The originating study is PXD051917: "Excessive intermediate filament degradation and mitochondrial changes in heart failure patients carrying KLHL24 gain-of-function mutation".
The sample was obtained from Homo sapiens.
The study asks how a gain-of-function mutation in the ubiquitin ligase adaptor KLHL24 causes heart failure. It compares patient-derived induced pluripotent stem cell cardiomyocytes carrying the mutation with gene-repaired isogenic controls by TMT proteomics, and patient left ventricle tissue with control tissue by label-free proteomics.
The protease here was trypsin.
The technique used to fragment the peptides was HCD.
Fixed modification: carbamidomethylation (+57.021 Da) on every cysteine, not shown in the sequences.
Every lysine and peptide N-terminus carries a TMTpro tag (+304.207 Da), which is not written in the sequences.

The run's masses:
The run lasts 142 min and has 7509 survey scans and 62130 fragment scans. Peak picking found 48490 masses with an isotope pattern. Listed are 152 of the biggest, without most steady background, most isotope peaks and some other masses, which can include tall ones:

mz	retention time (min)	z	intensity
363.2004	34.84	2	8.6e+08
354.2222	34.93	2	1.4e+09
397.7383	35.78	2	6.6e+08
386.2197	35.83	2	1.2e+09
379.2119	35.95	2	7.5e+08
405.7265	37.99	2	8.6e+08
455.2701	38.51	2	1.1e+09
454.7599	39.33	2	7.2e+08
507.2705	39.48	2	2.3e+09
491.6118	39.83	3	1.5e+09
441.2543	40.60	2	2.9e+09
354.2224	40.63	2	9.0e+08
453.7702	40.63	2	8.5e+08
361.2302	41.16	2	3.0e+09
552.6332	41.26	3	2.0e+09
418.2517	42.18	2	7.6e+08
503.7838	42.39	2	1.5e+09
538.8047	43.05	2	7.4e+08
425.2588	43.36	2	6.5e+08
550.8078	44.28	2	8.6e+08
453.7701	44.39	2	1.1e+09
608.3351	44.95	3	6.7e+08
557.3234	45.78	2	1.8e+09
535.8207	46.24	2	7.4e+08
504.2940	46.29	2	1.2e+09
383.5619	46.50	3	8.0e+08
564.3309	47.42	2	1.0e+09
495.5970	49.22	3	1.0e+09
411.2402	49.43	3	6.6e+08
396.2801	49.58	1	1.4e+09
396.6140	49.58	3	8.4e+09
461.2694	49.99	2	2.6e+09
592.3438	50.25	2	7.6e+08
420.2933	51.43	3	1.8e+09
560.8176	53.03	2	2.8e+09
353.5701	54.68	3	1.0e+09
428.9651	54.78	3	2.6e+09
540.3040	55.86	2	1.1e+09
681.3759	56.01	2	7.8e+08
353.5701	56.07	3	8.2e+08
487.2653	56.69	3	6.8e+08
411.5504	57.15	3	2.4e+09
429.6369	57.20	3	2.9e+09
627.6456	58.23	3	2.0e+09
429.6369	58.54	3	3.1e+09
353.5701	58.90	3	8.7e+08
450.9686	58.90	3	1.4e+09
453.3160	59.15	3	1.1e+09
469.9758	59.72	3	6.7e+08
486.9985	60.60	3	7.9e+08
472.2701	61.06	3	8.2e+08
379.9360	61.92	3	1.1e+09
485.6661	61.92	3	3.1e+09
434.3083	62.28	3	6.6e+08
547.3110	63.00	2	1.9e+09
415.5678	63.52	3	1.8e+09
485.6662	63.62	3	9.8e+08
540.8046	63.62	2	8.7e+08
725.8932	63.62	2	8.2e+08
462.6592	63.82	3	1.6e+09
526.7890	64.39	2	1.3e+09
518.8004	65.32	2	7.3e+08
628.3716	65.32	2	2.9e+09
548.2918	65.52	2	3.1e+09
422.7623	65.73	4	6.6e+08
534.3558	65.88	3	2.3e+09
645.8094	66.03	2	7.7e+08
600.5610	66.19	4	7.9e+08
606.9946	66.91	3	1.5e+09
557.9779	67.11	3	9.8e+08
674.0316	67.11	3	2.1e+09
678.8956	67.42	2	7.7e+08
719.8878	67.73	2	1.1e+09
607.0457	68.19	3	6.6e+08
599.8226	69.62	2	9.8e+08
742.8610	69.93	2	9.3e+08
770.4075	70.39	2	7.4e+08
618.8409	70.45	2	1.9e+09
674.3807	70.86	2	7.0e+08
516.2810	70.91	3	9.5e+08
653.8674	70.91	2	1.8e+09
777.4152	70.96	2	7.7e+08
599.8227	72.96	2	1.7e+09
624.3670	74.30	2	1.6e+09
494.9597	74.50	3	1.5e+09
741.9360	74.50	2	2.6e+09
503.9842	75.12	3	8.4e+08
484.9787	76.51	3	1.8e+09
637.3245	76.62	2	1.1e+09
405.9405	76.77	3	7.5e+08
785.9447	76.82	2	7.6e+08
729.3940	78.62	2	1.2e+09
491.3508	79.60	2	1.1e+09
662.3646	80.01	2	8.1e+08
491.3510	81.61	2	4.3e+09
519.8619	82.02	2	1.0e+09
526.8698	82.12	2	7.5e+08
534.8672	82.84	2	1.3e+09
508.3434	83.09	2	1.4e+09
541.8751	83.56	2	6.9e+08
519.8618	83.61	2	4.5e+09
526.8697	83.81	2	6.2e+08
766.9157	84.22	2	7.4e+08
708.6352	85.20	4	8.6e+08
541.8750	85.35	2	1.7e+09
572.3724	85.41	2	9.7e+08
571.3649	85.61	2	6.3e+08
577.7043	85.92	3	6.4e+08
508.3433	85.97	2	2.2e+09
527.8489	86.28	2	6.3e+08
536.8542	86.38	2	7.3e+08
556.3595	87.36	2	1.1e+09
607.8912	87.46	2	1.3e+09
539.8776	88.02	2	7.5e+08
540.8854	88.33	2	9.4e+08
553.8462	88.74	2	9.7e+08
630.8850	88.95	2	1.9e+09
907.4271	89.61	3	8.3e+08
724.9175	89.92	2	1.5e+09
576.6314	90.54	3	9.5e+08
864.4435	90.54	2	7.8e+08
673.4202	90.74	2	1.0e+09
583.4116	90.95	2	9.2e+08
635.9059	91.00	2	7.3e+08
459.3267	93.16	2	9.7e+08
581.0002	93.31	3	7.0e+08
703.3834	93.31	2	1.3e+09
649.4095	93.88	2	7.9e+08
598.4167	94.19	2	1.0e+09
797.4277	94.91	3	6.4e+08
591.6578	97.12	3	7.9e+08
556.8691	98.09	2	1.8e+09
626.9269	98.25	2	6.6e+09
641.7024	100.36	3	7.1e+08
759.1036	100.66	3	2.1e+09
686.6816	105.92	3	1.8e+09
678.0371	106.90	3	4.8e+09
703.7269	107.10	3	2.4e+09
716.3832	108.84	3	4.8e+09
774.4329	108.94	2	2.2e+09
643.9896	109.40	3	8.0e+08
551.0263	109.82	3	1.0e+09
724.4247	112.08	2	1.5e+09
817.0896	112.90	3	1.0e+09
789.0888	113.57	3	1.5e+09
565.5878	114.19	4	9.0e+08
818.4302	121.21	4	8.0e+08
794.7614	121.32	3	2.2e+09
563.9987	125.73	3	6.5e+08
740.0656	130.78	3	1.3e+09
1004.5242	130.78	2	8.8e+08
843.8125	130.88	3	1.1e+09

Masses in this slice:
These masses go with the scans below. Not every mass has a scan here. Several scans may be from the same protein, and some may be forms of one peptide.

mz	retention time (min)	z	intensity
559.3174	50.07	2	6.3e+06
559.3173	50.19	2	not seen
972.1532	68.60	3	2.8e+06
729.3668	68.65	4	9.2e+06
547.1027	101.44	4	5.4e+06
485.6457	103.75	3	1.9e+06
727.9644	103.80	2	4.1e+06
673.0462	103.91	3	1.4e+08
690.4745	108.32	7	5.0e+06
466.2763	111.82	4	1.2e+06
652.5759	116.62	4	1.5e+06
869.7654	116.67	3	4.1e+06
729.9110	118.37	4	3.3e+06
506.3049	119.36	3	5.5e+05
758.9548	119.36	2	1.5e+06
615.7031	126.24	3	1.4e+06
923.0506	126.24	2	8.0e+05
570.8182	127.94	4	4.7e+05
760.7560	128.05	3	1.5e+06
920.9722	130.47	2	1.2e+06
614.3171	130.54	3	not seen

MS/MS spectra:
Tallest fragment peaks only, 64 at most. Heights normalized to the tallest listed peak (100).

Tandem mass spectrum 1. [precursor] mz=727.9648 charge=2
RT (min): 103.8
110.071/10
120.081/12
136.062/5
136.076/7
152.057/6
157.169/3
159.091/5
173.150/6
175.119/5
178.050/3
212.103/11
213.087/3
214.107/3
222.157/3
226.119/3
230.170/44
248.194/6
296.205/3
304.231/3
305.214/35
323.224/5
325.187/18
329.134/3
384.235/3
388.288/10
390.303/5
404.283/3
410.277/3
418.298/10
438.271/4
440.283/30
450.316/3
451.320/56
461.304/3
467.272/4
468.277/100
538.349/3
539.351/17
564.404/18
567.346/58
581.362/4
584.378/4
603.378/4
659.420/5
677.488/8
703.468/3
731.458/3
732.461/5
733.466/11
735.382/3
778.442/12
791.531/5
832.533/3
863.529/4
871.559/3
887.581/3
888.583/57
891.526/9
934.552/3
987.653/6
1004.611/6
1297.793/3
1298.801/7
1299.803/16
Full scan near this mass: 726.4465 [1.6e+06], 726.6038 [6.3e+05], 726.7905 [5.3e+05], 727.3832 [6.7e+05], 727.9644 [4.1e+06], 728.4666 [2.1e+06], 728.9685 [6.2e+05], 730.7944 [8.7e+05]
Peaks accounted for:
m/z 451.320: y1+
m/z 564.404: y2+
m/z 677.488: y3+
m/z 791.531: y4+
m/z 888.583: y5+
m/z 987.653: y6+
m/z 468.277: b1+
m/z 567.346: b2+
m/z 778.442: b4+
m/z 891.526: b5+
m/z 1004.611: b6+
m/z 871.559: y5-NH3+
m/z 440.283: a1+
m/z 539.351: a2+
m/z 863.529: a5+
m/z 212.103: internal PN
m/z 325.187: internal PNL
m/z 438.271: internal PNLL
m/z 136.076: immonium Y
m/z 305.214: tag ion
First choice: YVPNLLK, probability 0.99

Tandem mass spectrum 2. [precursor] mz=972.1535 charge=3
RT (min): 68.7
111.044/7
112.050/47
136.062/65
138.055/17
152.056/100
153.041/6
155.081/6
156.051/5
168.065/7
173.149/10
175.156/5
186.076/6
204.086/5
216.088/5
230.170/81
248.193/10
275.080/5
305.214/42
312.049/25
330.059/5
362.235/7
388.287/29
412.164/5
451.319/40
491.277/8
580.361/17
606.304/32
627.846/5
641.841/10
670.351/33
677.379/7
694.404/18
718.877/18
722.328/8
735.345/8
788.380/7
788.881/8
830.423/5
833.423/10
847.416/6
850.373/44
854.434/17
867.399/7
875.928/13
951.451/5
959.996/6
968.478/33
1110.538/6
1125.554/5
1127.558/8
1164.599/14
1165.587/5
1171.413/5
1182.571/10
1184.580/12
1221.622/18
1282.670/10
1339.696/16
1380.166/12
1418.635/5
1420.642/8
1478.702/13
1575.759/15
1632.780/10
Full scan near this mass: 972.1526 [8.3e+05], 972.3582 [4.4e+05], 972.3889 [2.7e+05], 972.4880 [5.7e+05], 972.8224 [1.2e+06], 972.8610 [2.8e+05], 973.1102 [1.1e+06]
Peaks accounted for:
m/z 451.319: y1+
m/z 580.361: y2+
m/z 694.404: y3+
m/z 854.434: y4+
m/z 968.478: y5+
m/z 1164.599: y7+
m/z 1221.622: y8+
m/z 1478.702: y10+
m/z 1575.759: y11+
m/z 788.380: y11++
m/z 1632.780: y12+
m/z 362.235: b1+
m/z 491.277: b2+
m/z 606.304: b3+
m/z 735.345: b4+
m/z 850.373: b5+
m/z 1282.670: b6+
m/z 641.841: b6++
m/z 1339.696: b7+
m/z 670.351: b7++
m/z 718.877: b8++
m/z 847.416: b10++
m/z 875.928: b11++
m/z 677.379: y3-NH3+
m/z 951.451: y5-NH3+
m/z 155.081: internal GP
m/z 275.080: internal NC
m/z 412.164: internal GPPC
m/z 305.214: tag ion
m/z 788.881: y11++ iso1
First choice: GEDEDKGPPCGPVNCNEK, probability 0.99

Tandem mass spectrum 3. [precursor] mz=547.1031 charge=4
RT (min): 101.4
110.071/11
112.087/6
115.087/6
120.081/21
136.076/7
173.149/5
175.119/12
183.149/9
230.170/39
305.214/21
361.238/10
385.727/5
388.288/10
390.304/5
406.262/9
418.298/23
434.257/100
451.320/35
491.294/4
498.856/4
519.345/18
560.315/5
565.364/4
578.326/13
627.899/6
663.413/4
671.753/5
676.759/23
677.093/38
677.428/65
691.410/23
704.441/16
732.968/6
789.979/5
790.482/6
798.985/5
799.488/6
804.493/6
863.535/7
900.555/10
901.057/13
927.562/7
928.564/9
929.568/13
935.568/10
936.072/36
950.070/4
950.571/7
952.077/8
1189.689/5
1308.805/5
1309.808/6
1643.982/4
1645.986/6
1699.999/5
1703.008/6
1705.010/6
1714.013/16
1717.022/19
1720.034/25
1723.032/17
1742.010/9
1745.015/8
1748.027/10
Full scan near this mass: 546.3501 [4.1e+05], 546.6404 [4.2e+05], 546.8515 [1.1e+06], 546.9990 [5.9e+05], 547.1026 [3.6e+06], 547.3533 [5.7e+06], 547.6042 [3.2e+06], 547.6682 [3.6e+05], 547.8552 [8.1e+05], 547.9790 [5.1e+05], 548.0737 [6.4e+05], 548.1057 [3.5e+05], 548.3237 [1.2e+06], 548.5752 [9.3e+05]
Peaks accounted for:
m/z 451.320: y1+
m/z 498.856: y3++
m/z 627.899: y5++
m/z 732.968: y7++
m/z 418.298: b1+
m/z 565.364: b2+
m/z 361.238: b3++
m/z 1189.689: b7+
m/z 704.441: b3-NH3+
m/z 390.304: a1+
m/z 112.087: immonium R-NH3
m/z 120.081: immonium F
m/z 305.214: tag ion
First choice: LFRPIEELKK, probability 0.99

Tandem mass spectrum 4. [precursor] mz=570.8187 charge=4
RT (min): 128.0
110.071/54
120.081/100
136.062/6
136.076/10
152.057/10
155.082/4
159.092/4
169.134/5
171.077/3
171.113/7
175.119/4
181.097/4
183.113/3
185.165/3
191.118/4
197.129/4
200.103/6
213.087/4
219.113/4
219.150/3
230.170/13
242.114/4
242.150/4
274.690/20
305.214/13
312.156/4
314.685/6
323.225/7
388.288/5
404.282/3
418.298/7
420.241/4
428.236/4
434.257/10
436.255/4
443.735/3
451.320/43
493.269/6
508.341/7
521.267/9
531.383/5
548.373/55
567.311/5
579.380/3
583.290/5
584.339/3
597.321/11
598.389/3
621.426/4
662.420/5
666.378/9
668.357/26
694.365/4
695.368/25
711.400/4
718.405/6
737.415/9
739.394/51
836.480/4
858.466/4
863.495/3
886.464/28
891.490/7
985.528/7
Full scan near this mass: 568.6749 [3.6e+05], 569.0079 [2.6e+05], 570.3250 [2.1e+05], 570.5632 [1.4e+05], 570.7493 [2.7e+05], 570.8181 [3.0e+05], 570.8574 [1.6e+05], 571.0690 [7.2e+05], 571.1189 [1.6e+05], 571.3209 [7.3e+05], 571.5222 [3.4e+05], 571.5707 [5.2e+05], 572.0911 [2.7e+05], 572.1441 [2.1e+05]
Peaks accounted for:
m/z 451.320: y1+
m/z 548.373: y2+
m/z 274.690: y2++
m/z 662.420: y3+
m/z 836.480: y5+
m/z 434.257: b1+
m/z 597.321: b2+
m/z 668.357: b3+
m/z 739.394: b4+
m/z 886.464: b5+
m/z 985.528: b6+
m/z 711.400: a4+
m/z 858.466: a5+
m/z 171.113: internal LG
m/z 191.118: internal AF-CO
m/z 200.103: internal GAA
m/z 219.113: internal AF
m/z 242.150: internal LGA
m/z 120.081: immonium F
m/z 136.076: immonium Y
m/z 305.214: tag ion
First choice: EYAAFVLGAAFSSNPK, probability 0.99

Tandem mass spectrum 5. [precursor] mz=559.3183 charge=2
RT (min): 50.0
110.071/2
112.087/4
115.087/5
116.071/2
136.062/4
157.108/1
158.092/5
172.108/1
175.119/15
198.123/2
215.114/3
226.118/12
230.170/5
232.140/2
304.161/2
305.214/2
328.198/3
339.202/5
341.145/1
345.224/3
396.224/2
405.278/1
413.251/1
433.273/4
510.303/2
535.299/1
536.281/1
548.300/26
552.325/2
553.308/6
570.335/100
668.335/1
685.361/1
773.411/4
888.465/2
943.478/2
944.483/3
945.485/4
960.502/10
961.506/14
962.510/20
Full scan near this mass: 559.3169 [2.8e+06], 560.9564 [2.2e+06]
Peaks accounted for:
m/z 175.119: y1+
m/z 232.140: y2+
m/z 345.224: y3+
m/z 570.335: y5+
m/z 685.361: y6+
m/z 433.273: b1+
m/z 548.300: b2+
m/z 773.411: b4+
m/z 157.108: y1-H2O+
m/z 158.092: y1-NH3+
m/z 215.114: y2-NH3+
m/z 328.198: y3-NH3+
m/z 553.308: y5-NH3+
m/z 668.335: y6-NH3+
m/z 405.278: a1+
m/z 198.123: internal PQ-CO
m/z 226.118: internal PQ
m/z 339.202: internal PQL
m/z 341.145: internal DPQ
m/z 396.224: internal PQLG
m/z 112.087: immonium R-NH3
m/z 305.214: tag ion
First choice: QDPQLGR, probability 0.99

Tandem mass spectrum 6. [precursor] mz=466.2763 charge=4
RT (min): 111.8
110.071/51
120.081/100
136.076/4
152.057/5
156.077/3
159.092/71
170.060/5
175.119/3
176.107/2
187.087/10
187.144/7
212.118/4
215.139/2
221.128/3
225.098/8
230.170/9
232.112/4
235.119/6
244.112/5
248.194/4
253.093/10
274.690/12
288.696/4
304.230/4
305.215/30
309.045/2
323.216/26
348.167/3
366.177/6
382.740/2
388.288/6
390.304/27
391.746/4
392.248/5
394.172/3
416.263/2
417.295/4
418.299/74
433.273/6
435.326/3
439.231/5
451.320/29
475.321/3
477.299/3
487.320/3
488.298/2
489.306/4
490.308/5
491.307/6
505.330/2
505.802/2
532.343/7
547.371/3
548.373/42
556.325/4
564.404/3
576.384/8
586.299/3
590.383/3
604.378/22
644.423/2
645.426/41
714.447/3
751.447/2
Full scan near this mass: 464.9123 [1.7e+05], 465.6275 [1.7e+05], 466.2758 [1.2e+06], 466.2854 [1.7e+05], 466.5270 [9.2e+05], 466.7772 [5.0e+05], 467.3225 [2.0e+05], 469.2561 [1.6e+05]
Peaks accounted for:
m/z 451.320: y1+
m/z 548.373: y2+
m/z 274.690: y2++
m/z 645.426: y3+
m/z 323.216: y3++
m/z 391.746: y4++
m/z 505.802: y6++
m/z 556.325: y7++
m/z 418.299: b1+
m/z 604.378: b2+
m/z 751.447: b3+
m/z 390.304: a1+
m/z 576.384: a2+
m/z 187.144: internal TL-CO
m/z 215.139: internal TL
m/z 225.098: internal DH-CO
m/z 235.119: internal HP
m/z 253.093: internal DH
m/z 366.177: internal LDH
m/z 110.071: immonium H
m/z 120.081: immonium F
m/z 159.092: immonium W
m/z 305.215: tag ion
First choice: LWFTLDHPPK, probability 0.99

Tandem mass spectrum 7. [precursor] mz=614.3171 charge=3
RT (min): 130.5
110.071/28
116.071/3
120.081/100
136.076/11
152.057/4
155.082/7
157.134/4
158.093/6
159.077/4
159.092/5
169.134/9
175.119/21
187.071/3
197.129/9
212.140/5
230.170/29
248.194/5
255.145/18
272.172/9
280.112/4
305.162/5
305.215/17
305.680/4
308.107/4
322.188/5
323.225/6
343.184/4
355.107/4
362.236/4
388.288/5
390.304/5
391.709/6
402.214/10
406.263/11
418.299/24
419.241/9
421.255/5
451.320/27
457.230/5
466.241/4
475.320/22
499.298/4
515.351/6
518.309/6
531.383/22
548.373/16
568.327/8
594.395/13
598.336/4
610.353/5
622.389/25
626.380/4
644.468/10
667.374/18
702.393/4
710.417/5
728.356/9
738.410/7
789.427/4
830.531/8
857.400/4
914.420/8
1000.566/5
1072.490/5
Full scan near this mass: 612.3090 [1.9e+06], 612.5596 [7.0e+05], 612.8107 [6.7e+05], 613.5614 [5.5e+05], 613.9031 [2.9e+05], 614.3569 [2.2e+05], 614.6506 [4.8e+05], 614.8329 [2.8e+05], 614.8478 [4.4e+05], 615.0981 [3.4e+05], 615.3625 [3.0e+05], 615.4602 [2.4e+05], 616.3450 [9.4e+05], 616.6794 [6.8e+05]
Peaks accounted for:
m/z 175.119: y1+
m/z 322.188: y2+
m/z 421.255: y3+
m/z 568.327: y4+
m/z 728.356: y5+
m/z 857.400: y6+
m/z 914.420: y7+
m/z 1072.490: y9+
m/z 418.299: b1+
m/z 475.320: b2+
m/z 622.389: b3+
m/z 158.093: y1-NH3+
m/z 305.162: y2-NH3+
m/z 390.304: a1+
m/z 594.395: a3+
m/z 120.081: immonium F
m/z 305.215: tag ion
First choice: LGFFGTGECFVFR, probability 0.99

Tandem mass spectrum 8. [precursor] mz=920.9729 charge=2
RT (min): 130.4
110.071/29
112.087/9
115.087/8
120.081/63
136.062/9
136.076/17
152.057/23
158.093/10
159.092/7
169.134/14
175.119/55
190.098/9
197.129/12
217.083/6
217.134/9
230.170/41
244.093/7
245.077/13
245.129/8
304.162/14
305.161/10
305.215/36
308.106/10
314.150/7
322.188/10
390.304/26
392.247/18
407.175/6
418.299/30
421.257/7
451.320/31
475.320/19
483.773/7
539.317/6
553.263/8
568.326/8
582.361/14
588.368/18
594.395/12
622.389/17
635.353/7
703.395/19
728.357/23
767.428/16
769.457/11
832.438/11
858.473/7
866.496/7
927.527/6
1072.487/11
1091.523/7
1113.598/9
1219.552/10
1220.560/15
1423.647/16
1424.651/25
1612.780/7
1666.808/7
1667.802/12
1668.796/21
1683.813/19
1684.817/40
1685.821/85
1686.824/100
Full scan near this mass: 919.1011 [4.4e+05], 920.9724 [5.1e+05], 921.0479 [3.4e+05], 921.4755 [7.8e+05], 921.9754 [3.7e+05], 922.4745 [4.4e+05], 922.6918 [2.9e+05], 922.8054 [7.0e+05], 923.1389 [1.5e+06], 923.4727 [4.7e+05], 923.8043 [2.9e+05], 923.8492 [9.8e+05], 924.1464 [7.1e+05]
The same neutral mass as scan 7, at another charge and at about the same time. Recurring here: scan 7's b2+, b3+, y1+, y2+, y3+, y4+, y5+ and y9+.
Peaks accounted for:
m/z 175.119: y1+
m/z 322.188: y2+
m/z 421.257: y3+
m/z 568.326: y4+
m/z 728.357: y5+
m/z 1072.487: y9+
m/z 1219.552: y10+
m/z 1423.647: y12+
m/z 418.299: b1+
m/z 475.320: b2+
m/z 622.389: b3+
m/z 769.457: b4+
m/z 927.527: b6+
m/z 1113.598: b8+
m/z 158.093: y1-NH3+
m/z 305.161: y2-NH3+
m/z 390.304: a1+
m/z 594.395: a3+
m/z 407.175: internal CFV
m/z 112.087: immonium R-NH3
m/z 120.081: immonium F
m/z 305.215: tag ion
m/z 1220.560: y10+ iso1
m/z 1424.651: y12+ iso1
First choice: LGFFGTGECFVFR, probability 0.99

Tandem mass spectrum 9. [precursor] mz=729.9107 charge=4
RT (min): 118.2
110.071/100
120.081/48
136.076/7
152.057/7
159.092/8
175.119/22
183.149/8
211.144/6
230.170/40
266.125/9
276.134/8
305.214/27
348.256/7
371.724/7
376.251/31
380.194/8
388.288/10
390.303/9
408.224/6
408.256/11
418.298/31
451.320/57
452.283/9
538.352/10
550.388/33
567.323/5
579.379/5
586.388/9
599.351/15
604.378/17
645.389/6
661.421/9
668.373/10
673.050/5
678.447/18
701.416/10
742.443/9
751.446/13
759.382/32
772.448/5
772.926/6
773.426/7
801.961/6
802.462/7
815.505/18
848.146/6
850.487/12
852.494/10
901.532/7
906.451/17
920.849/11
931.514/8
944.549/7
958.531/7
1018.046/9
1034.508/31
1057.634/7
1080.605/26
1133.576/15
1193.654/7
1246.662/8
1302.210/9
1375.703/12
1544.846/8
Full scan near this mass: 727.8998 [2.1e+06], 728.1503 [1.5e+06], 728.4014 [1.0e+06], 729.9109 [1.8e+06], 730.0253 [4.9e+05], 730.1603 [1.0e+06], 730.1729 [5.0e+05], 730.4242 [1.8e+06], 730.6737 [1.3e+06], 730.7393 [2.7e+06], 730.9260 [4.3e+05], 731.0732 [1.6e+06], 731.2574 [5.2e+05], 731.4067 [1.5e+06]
Relative to scan 6, the neutral mass is about 1054.54 Da heavier. Recurring here: scan 6's b1+, b2+, b3+ and y1+. Moved by the same mass, divided by the ion's charge: that scan's y2++ to 801.961 (y8++ here), y3++ to 850.487 (y9++ here).
Peaks accounted for:
m/z 451.320: y1+
m/z 538.352: y2+
m/z 701.416: y3+
m/z 772.448: y4+
m/z 958.531: y5+
m/z 801.961: y8++
m/z 850.487: y9++
m/z 567.323: y9+++
m/z 418.298: b1+
m/z 604.378: b2+
m/z 751.446: b3+
m/z 852.494: b4+
m/z 1080.605: b6+
m/z 390.303: a1+
m/z 645.389: internal PKD
m/z 742.443: internal PPKD
m/z 110.071: immonium H
m/z 120.081: immonium F
m/z 136.076: immonium Y
m/z 159.092: immonium W
m/z 305.214: tag ion
m/z 802.462: y8++ iso1
First choice: LWFTLDHPPKDWAYSK, probability 0.99
Probable co-eluting peptide: FFCFQVLEHQVK [z=3] - y2+ 550.388, b2+ 599.351, y3+ 678.447, b3+ 759.382, y4+ 815.505, b4+ 906.451, y5+ 944.549, b5+ 1034.508, y6+ 1057.634, b6+ 1133.576, b7+ 1246.662, b8+ 1375.703

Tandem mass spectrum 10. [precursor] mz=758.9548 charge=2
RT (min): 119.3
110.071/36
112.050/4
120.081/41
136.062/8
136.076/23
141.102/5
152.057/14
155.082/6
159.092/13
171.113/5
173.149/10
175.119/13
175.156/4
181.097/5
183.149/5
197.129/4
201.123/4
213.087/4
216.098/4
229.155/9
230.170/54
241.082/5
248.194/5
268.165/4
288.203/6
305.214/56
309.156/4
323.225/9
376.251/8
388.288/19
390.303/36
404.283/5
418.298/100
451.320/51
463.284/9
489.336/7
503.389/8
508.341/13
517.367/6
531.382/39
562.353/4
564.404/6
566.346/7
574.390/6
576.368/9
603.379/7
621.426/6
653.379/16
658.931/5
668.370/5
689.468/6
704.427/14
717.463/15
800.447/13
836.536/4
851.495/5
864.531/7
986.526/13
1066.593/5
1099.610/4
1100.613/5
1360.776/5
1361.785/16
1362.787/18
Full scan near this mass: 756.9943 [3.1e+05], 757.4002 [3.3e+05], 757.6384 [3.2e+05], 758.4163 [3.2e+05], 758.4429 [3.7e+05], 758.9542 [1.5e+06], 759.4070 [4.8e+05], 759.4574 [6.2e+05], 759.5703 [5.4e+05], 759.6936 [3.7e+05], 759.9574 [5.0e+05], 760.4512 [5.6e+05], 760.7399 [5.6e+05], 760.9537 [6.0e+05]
Peaks accounted for:
m/z 451.320: y1+
m/z 566.346: y2+
m/z 653.379: y3+
m/z 800.447: y4+
m/z 986.526: y5+
m/z 1099.610: y6+
m/z 418.298: b1+
m/z 531.382: b2+
m/z 717.463: b3+
m/z 864.531: b4+
m/z 1066.593: b6+
m/z 390.303: a1+
m/z 503.389: a2+
m/z 689.468: a3+
m/z 836.536: a4+
m/z 120.081: immonium F
m/z 159.092: immonium W
m/z 305.214: tag ion
m/z 1100.613: y6+ iso1
First choice: LIWFSDK, probability 0.99

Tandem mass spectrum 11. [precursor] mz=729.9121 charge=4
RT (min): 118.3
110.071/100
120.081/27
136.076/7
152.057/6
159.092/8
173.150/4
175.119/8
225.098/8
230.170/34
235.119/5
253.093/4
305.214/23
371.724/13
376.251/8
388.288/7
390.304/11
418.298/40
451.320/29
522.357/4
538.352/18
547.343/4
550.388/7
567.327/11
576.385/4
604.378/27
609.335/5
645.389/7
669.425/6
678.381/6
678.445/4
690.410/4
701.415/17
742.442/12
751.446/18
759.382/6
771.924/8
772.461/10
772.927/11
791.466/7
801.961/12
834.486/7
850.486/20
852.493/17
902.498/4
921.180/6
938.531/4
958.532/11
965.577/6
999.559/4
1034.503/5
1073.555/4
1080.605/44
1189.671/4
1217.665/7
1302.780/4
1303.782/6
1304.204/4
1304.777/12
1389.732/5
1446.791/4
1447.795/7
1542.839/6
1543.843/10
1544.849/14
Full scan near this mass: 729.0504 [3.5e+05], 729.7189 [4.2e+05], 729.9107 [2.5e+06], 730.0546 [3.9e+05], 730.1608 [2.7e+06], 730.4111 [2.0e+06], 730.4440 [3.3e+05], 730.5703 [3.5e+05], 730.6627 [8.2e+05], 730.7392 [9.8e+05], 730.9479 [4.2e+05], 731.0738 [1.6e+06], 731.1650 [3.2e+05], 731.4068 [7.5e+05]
The same precursor as scan 9 and at about the same time. Shared peaks include that scan's b6+, y1+, y2+, y3+, y5+, y8++, y9++ and y9+++.
Peaks accounted for:
m/z 451.320: y1+
m/z 538.352: y2+
m/z 701.415: y3+
m/z 958.532: y5+
m/z 1073.555: y6+
m/z 801.961: y8++
m/z 850.486: y9++
m/z 567.327: y9+++
m/z 418.298: b1+
m/z 604.378: b2+
m/z 751.446: b3+
m/z 852.493: b4+
m/z 965.577: b5+
m/z 1080.605: b6+
m/z 1217.665: b7+
m/z 609.335: b7++
m/z 834.486: b4-H2O+
m/z 390.304: a1+
m/z 576.385: a2+
m/z 1189.671: a7+
m/z 225.098: internal DH-CO
m/z 235.119: internal HP
m/z 253.093: internal DH
m/z 645.389: internal PKD
m/z 742.442: internal PPKD
m/z 999.559: internal PPKDWA
m/z 110.071: immonium H
m/z 120.081: immonium F
m/z 136.076: immonium Y
m/z 159.092: immonium W
m/z 305.214: tag ion
First choice: LWFTLDHPPKDWAYSK, probability 0.99
Probable co-eluting peptide: LEMIFAK [z=2] - y2+ 522.357, b2+ 547.343, y3+ 669.425, b3+ 678.381, b4+ 791.466, b5+ 938.531

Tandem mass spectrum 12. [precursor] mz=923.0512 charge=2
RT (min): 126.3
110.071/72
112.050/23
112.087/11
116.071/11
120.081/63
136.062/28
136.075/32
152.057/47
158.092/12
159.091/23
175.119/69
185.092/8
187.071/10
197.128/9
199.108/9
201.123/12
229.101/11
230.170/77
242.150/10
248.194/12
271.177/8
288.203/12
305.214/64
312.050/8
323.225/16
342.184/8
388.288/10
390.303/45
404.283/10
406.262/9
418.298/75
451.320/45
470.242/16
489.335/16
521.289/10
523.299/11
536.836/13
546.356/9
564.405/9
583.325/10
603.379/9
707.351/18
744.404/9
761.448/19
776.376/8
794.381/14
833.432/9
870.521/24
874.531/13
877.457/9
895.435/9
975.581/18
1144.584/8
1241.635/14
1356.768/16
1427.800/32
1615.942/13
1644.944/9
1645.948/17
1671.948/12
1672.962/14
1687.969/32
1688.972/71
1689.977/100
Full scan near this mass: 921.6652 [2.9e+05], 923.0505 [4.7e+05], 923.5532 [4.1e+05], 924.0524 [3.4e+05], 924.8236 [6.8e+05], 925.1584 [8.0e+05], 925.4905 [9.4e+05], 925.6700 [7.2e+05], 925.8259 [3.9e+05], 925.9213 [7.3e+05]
Peaks accounted for:
m/z 175.119: y1+
m/z 288.203: y2+
m/z 870.521: y7+
m/z 1356.768: y13+
m/z 1427.800: y14+
m/z 418.298: b1+
m/z 489.335: b2+
m/z 546.356: b3+
m/z 603.379: b4+
m/z 761.448: b6+
m/z 874.531: b7+
m/z 975.581: b8+
m/z 158.092: y1-NH3+
m/z 271.177: y2-NH3+
m/z 390.303: a1+
m/z 342.184: internal PML
m/z 470.242: internal PMLQ
m/z 583.325: internal PMLQL
m/z 112.087: immonium R-NH3
m/z 305.214: tag ion
First choice: IAGGTGITPMLQLIR, probability 0.99

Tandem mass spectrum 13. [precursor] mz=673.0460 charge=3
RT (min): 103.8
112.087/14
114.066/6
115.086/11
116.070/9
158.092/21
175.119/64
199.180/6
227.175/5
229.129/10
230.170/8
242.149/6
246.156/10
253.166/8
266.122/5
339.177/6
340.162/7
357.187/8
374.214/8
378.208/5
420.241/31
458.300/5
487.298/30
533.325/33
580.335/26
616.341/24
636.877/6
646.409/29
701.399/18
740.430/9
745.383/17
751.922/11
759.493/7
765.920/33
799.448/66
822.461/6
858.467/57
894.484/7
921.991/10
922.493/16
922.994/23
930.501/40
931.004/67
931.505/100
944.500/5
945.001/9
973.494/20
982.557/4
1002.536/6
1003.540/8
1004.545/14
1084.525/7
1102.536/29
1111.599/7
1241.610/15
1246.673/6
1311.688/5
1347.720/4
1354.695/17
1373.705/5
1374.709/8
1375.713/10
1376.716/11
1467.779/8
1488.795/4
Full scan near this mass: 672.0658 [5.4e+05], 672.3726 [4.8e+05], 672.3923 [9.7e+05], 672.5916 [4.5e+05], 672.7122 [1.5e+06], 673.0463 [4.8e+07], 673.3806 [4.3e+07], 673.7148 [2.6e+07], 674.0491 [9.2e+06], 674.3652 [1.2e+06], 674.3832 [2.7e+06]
Peaks accounted for:
m/z 175.119: y1+
m/z 246.156: y2+
m/z 374.214: y3+
m/z 487.298: y4+
m/z 616.341: y5+
m/z 745.383: y6+
m/z 858.467: y7+
m/z 973.494: y8+
m/z 1102.536: y9+
m/z 799.448: y13++
m/z 420.241: b1+
m/z 533.325: b2+
m/z 646.409: b3+
m/z 759.493: b4+
m/z 458.300: b5++
m/z 580.335: b7++
m/z 636.877: b8++
m/z 701.399: b9++
m/z 765.920: b10++
m/z 822.461: b11++
m/z 158.092: y1-NH3+
m/z 229.129: y2-NH3+
m/z 357.187: y3-NH3+
m/z 1084.525: y9-H2O+
m/z 1241.610: y10-NH3+
m/z 1354.695: y11-NH3+
m/z 1467.779: y12-NH3+
m/z 199.180: internal II-CO
m/z 227.175: internal II
m/z 242.149: internal LQ
m/z 112.087: immonium R-NH3
First choice: DIILREDLEELQAR, probability 0.99

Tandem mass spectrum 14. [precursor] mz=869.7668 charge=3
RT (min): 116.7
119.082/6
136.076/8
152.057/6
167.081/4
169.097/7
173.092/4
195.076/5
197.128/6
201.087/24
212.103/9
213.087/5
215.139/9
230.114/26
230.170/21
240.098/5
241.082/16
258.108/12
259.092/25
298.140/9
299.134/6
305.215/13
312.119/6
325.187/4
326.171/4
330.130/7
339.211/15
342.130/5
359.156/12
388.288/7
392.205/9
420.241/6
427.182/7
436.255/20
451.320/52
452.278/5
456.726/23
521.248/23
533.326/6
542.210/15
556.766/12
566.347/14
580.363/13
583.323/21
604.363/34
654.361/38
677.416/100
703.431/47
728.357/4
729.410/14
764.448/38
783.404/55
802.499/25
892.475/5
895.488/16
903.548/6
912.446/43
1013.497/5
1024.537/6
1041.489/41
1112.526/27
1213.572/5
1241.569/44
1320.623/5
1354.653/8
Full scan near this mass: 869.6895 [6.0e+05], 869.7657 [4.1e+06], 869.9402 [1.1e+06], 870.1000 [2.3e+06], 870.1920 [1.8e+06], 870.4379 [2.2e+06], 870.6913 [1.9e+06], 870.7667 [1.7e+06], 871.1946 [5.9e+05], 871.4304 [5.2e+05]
Peaks accounted for:
m/z 451.320: y1+
m/z 580.363: y2+
m/z 677.416: y3+
m/z 339.211: y3++
m/z 764.448: y4+
m/z 895.488: y5+
m/z 1024.537: y6+
m/z 436.255: b1+
m/z 583.323: b2+
m/z 654.361: b3+
m/z 783.404: b4+
m/z 912.446: b5+
m/z 1041.489: b6+
m/z 1112.526: b7+
m/z 1241.569: b8+
m/z 1354.653: b9+
m/z 1013.497: a6+
m/z 1213.572: a8+
m/z 173.092: internal AE-CO
m/z 197.128: internal LT-H2O
m/z 201.087: internal AE
m/z 212.103: internal TQ-H2O
m/z 215.139: internal LT
m/z 230.114: internal TQ
m/z 240.098: internal QE-H2O
m/z 241.082: internal EE-H2O
m/z 258.108: internal QE
m/z 259.092: internal EE
m/z 312.119: internal AEE-H2O
m/z 330.130: internal AEE
m/z 359.156: internal TQE
m/z 305.215: tag ion
First choice: MFAEEEAELTQEMSPEK, probability 0.99

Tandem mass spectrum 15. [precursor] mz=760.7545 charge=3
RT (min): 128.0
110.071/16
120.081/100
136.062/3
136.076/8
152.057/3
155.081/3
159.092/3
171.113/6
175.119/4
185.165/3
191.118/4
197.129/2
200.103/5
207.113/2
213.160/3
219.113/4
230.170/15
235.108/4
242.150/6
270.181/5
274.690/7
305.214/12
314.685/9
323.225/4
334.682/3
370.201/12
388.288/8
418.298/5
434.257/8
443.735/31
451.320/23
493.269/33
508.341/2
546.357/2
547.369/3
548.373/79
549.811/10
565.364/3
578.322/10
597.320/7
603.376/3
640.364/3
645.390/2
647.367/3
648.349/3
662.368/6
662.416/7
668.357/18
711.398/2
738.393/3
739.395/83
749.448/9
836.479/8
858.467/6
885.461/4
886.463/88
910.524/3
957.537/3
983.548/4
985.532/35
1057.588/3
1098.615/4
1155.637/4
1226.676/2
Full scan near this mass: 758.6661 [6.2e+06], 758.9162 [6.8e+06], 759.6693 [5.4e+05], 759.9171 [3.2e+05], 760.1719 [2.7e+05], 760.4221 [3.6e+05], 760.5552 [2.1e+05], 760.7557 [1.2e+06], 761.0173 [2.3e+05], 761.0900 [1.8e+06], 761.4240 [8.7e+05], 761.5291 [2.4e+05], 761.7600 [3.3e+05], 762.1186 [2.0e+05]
Same neutral mass as scan 4, at another charge and at about the same time. Recurring here: that scan's b4+, b5+, b6+, y1+, y2+, y2++, y3+ and y5+.
Peaks accounted for:
m/z 451.320: y1+
m/z 548.373: y2+
m/z 274.690: y2++
m/z 662.416: y3+
m/z 749.448: y4+
m/z 836.479: y5+
m/z 983.548: y6+
m/z 434.257: b1+
m/z 597.320: b2+
m/z 668.357: b3+
m/z 739.395: b4+
m/z 886.463: b5+
m/z 985.532: b6+
m/z 1098.615: b7+
m/z 1155.637: b8+
m/z 1226.676: b9+
m/z 645.390: y3-NH3+
m/z 640.364: a3+
m/z 711.398: a4+
m/z 858.467: a5+
m/z 957.537: a6+
m/z 171.113: internal LG
m/z 185.165: internal VL-CO
m/z 191.118: internal AF-CO
m/z 200.103: internal GAA
m/z 207.113: internal YA-CO
m/z 213.160: internal VL
m/z 219.113: internal AF
m/z 235.108: internal YA
m/z 242.150: internal LGA
m/z 270.181: internal VLG
m/z 120.081: immonium F
m/z 136.076: immonium Y
m/z 305.214: tag ion
First choice: EYAAFVLGAAFSSNPK, probability 0.99

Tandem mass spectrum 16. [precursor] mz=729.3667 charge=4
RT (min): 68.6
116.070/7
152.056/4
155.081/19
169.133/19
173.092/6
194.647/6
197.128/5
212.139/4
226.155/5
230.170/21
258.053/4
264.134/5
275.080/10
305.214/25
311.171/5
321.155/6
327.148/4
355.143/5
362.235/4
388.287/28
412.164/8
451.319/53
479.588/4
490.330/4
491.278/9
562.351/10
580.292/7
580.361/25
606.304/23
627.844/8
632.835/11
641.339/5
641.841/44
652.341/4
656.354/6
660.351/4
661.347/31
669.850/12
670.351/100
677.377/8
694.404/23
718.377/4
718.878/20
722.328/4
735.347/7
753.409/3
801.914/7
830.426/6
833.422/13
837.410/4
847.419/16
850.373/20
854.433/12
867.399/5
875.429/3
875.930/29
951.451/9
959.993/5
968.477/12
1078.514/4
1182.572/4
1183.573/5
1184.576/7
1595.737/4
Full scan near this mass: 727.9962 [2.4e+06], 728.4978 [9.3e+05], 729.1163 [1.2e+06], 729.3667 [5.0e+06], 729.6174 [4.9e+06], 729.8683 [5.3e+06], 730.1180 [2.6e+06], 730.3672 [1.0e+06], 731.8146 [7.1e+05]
Same neutral mass as scan 2, at another charge and at about the same time. The peaks in common include that scan's b8++, b10++, b11++, y1+, y2+, y3+, y4+ and y5+.
Peaks accounted for:
m/z 451.319: y1+
m/z 580.361: y2+
m/z 694.404: y3+
m/z 854.433: y4+
m/z 968.477: y5+
m/z 362.235: b1+
m/z 491.278: b2+
m/z 606.304: b3+
m/z 735.347: b4+
m/z 850.373: b5+
m/z 641.841: b6++
m/z 670.351: b7++
m/z 718.878: b8++
m/z 847.419: b10++
m/z 875.930: b11++
m/z 562.351: y2-H2O+
m/z 677.377: y3-NH3+
m/z 837.410: y4-NH3+
m/z 951.451: y5-NH3+
m/z 632.835: b6-H2O++
m/z 661.347: b7-H2O++
m/z 155.081: internal GP
m/z 169.133: internal PV-CO
m/z 197.128: internal PV
m/z 275.080: internal NC
m/z 311.171: internal PVN
m/z 355.143: internal PPC
m/z 412.164: internal GPPC
m/z 490.330: internal KG
m/z 305.214: tag ion
First choice: GEDEDKGPPCGPVNCNEK, probability 0.99

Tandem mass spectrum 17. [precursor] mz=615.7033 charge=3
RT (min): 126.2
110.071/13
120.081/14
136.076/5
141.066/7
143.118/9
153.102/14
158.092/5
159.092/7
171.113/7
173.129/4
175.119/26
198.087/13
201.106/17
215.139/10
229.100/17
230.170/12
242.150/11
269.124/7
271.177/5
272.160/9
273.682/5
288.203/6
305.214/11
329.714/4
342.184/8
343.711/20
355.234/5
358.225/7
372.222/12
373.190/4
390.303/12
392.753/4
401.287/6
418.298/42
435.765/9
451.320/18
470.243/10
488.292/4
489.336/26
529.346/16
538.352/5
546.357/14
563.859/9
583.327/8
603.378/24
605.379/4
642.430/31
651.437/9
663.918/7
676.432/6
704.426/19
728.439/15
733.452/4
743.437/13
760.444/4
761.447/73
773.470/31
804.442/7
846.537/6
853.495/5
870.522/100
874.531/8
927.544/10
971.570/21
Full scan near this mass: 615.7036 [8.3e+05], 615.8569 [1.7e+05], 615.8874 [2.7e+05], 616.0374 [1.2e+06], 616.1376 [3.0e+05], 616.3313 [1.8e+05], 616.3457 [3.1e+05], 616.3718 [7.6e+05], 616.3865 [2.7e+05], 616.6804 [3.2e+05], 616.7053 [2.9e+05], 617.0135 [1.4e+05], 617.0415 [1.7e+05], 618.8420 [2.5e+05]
The same neutral mass as scan 12, at another charge and at about the same time. Recurring here: scan 12's b2+, b3+, b4+, b6+, b7+, y1+, y2+ and y7+.
Peaks accounted for:
m/z 175.119: y1+
m/z 288.203: y2+
m/z 401.287: y3+
m/z 529.346: y4+
m/z 642.430: y5+
m/z 773.470: y6+
m/z 870.522: y7+
m/z 435.765: y7++
m/z 971.570: y8+
m/z 418.298: b1+
m/z 489.336: b2+
m/z 546.357: b3+
m/z 603.378: b4+
m/z 704.426: b5+
m/z 761.447: b6+
m/z 874.531: b7+
m/z 158.092: y1-NH3+
m/z 271.177: y2-NH3+
m/z 853.495: y7-NH3+
m/z 743.437: b6-H2O+
m/z 390.303: a1+
m/z 676.432: a5+
m/z 733.452: a6+
m/z 846.537: a7+
m/z 143.118: internal GI-CO
m/z 171.113: internal GI
m/z 201.106: internal PM-CO
m/z 215.139: internal IT
m/z 229.100: internal PM
m/z 242.150: internal LQ
m/z 272.160: internal TGI
m/z 342.184: internal PML
m/z 355.234: internal LQL
m/z 373.190: internal MLQ
m/z 470.243: internal PMLQ
m/z 583.327: internal PMLQL
m/z 305.214: tag ion
First choice: IAGGTGITPMLQLIR, probability 0.99

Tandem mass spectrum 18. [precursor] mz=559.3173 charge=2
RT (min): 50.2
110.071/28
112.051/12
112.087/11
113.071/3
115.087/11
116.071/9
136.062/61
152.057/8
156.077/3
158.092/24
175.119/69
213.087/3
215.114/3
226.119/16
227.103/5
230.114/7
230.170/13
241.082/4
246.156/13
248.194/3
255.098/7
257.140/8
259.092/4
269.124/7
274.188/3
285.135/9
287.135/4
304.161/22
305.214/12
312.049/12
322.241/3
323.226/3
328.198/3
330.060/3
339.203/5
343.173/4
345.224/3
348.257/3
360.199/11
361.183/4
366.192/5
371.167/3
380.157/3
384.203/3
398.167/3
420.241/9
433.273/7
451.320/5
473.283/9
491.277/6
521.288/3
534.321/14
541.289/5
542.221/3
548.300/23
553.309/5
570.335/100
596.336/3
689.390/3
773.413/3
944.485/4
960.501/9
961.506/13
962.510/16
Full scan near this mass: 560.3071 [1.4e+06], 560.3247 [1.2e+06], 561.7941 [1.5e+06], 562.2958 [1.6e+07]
Same precursor as scan 5 and at about the same time. The peaks in common include that scan's b1+, b2+, b4+, y1+, y3+ and y5+.
Peaks accounted for:
m/z 175.119: y1+
m/z 345.224: y3+
m/z 473.283: y4+
m/z 570.335: y5+
m/z 433.273: b1+
m/z 548.300: b2+
m/z 773.413: b4+
m/z 158.092: y1-NH3+
m/z 215.114: y2-NH3+
m/z 328.198: y3-NH3+
m/z 553.309: y5-NH3+
m/z 339.203: internal PQL
m/z 112.087: immonium R-NH3
m/z 305.214: tag ion
First choice: QDPQLGR, probability 0.95

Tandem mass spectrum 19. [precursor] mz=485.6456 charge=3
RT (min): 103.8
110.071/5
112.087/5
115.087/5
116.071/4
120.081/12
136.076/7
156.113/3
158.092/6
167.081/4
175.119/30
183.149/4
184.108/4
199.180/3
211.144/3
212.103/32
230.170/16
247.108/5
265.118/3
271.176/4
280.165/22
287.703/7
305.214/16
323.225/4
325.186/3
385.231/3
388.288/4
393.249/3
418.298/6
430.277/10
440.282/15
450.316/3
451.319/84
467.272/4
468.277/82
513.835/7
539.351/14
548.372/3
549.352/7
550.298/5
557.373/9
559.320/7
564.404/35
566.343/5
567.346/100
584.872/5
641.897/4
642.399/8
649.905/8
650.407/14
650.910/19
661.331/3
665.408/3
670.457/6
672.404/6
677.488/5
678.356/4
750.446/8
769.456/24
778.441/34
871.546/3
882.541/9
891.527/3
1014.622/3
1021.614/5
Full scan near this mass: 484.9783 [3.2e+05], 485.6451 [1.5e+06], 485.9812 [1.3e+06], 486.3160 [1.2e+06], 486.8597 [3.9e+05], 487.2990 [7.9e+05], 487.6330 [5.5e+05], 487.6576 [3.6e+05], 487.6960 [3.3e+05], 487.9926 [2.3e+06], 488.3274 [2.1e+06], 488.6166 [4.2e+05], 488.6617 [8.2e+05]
The same neutral mass as scan 1, at another charge and at about the same time. Shared peaks include that scan's b1+, b2+, b4+, b5+, y1+, y2+ and y3+.
Peaks accounted for:
m/z 451.319: y1+
m/z 564.404: y2+
m/z 677.488: y3+
m/z 468.277: b1+
m/z 567.346: b2+
m/z 778.441: b4+
m/z 891.527: b5+
m/z 440.282: a1+
m/z 539.351: a2+
m/z 750.446: a4+
m/z 184.108: internal PN-CO
m/z 212.103: internal PN
m/z 325.186: internal PNL
m/z 136.076: immonium Y
m/z 305.214: tag ion
First choice: YVPNLLK, probability 0.95

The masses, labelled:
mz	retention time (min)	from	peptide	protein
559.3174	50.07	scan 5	QDPQLGR	SIL1
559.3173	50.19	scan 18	QDPQLGR	SIL1
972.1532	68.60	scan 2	GEDEDKGPPCGPVNCNEK	PSME1
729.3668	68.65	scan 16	GEDEDKGPPCGPVNCNEK	PSME1
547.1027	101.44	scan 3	LFRPIEELKK	SIL1
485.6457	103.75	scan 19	YVPNLLK	HERC4
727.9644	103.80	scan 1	YVPNLLK	HERC4
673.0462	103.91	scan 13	DIILREDLEELQAR	CYB5R1
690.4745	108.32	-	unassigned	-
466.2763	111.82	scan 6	LWFTLDHPPK	CYB5R1
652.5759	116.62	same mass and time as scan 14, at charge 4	MFAEEEAELTQEMSPEK	SIL1
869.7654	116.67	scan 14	MFAEEEAELTQEMSPEK	SIL1
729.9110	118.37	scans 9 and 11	LWFTLDHPPKDWAYSK	CYB5R1
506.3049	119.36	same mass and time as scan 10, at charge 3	LIWFSDK	HERC4
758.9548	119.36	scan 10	LIWFSDK	HERC4
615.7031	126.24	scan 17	IAGGTGITPMLQLIR	CYB5R1 (or a close relative)
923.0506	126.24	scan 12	IAGGTGITPMLQLIR	CYB5R1 (or a close relative)
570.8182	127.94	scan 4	EYAAFVLGAAFSSNPK	SIL1
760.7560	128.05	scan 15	EYAAFVLGAAFSSNPK	SIL1
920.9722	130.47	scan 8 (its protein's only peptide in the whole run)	LGFFGTGECFVFR	TBC1D24 (rests on one peptide)
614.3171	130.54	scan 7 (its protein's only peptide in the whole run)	LGFFGTGECFVFR	TBC1D24 (rests on one peptide)

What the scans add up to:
- Scans 1, 10 and 19: 2 peptides of Probable E3 ubiquitin-protein ligase HERC4 (HERC4, Q5GLZ8). These scans cover residues 231-237 and 781-787 of its 1057 residues.
- Scans 3, 4, 5, 14, 15 and 18: 4 peptides of Nucleotide exchange factor SIL1 (SIL1, Q9H173). These scans cover residues 160-169, 244-259, 344-360 and 414-420 of its 461 residues.
- Scans 6, 9, 11, 12, 13 and 17: 4 peptides of NADH-cytochrome b5 reductase 1 (CYB5R1, Q9UHQ9). These scans cover residues 182-196, 219-232 and 239-254 of its 305 residues. 1 of the peptides could also come from a close relative.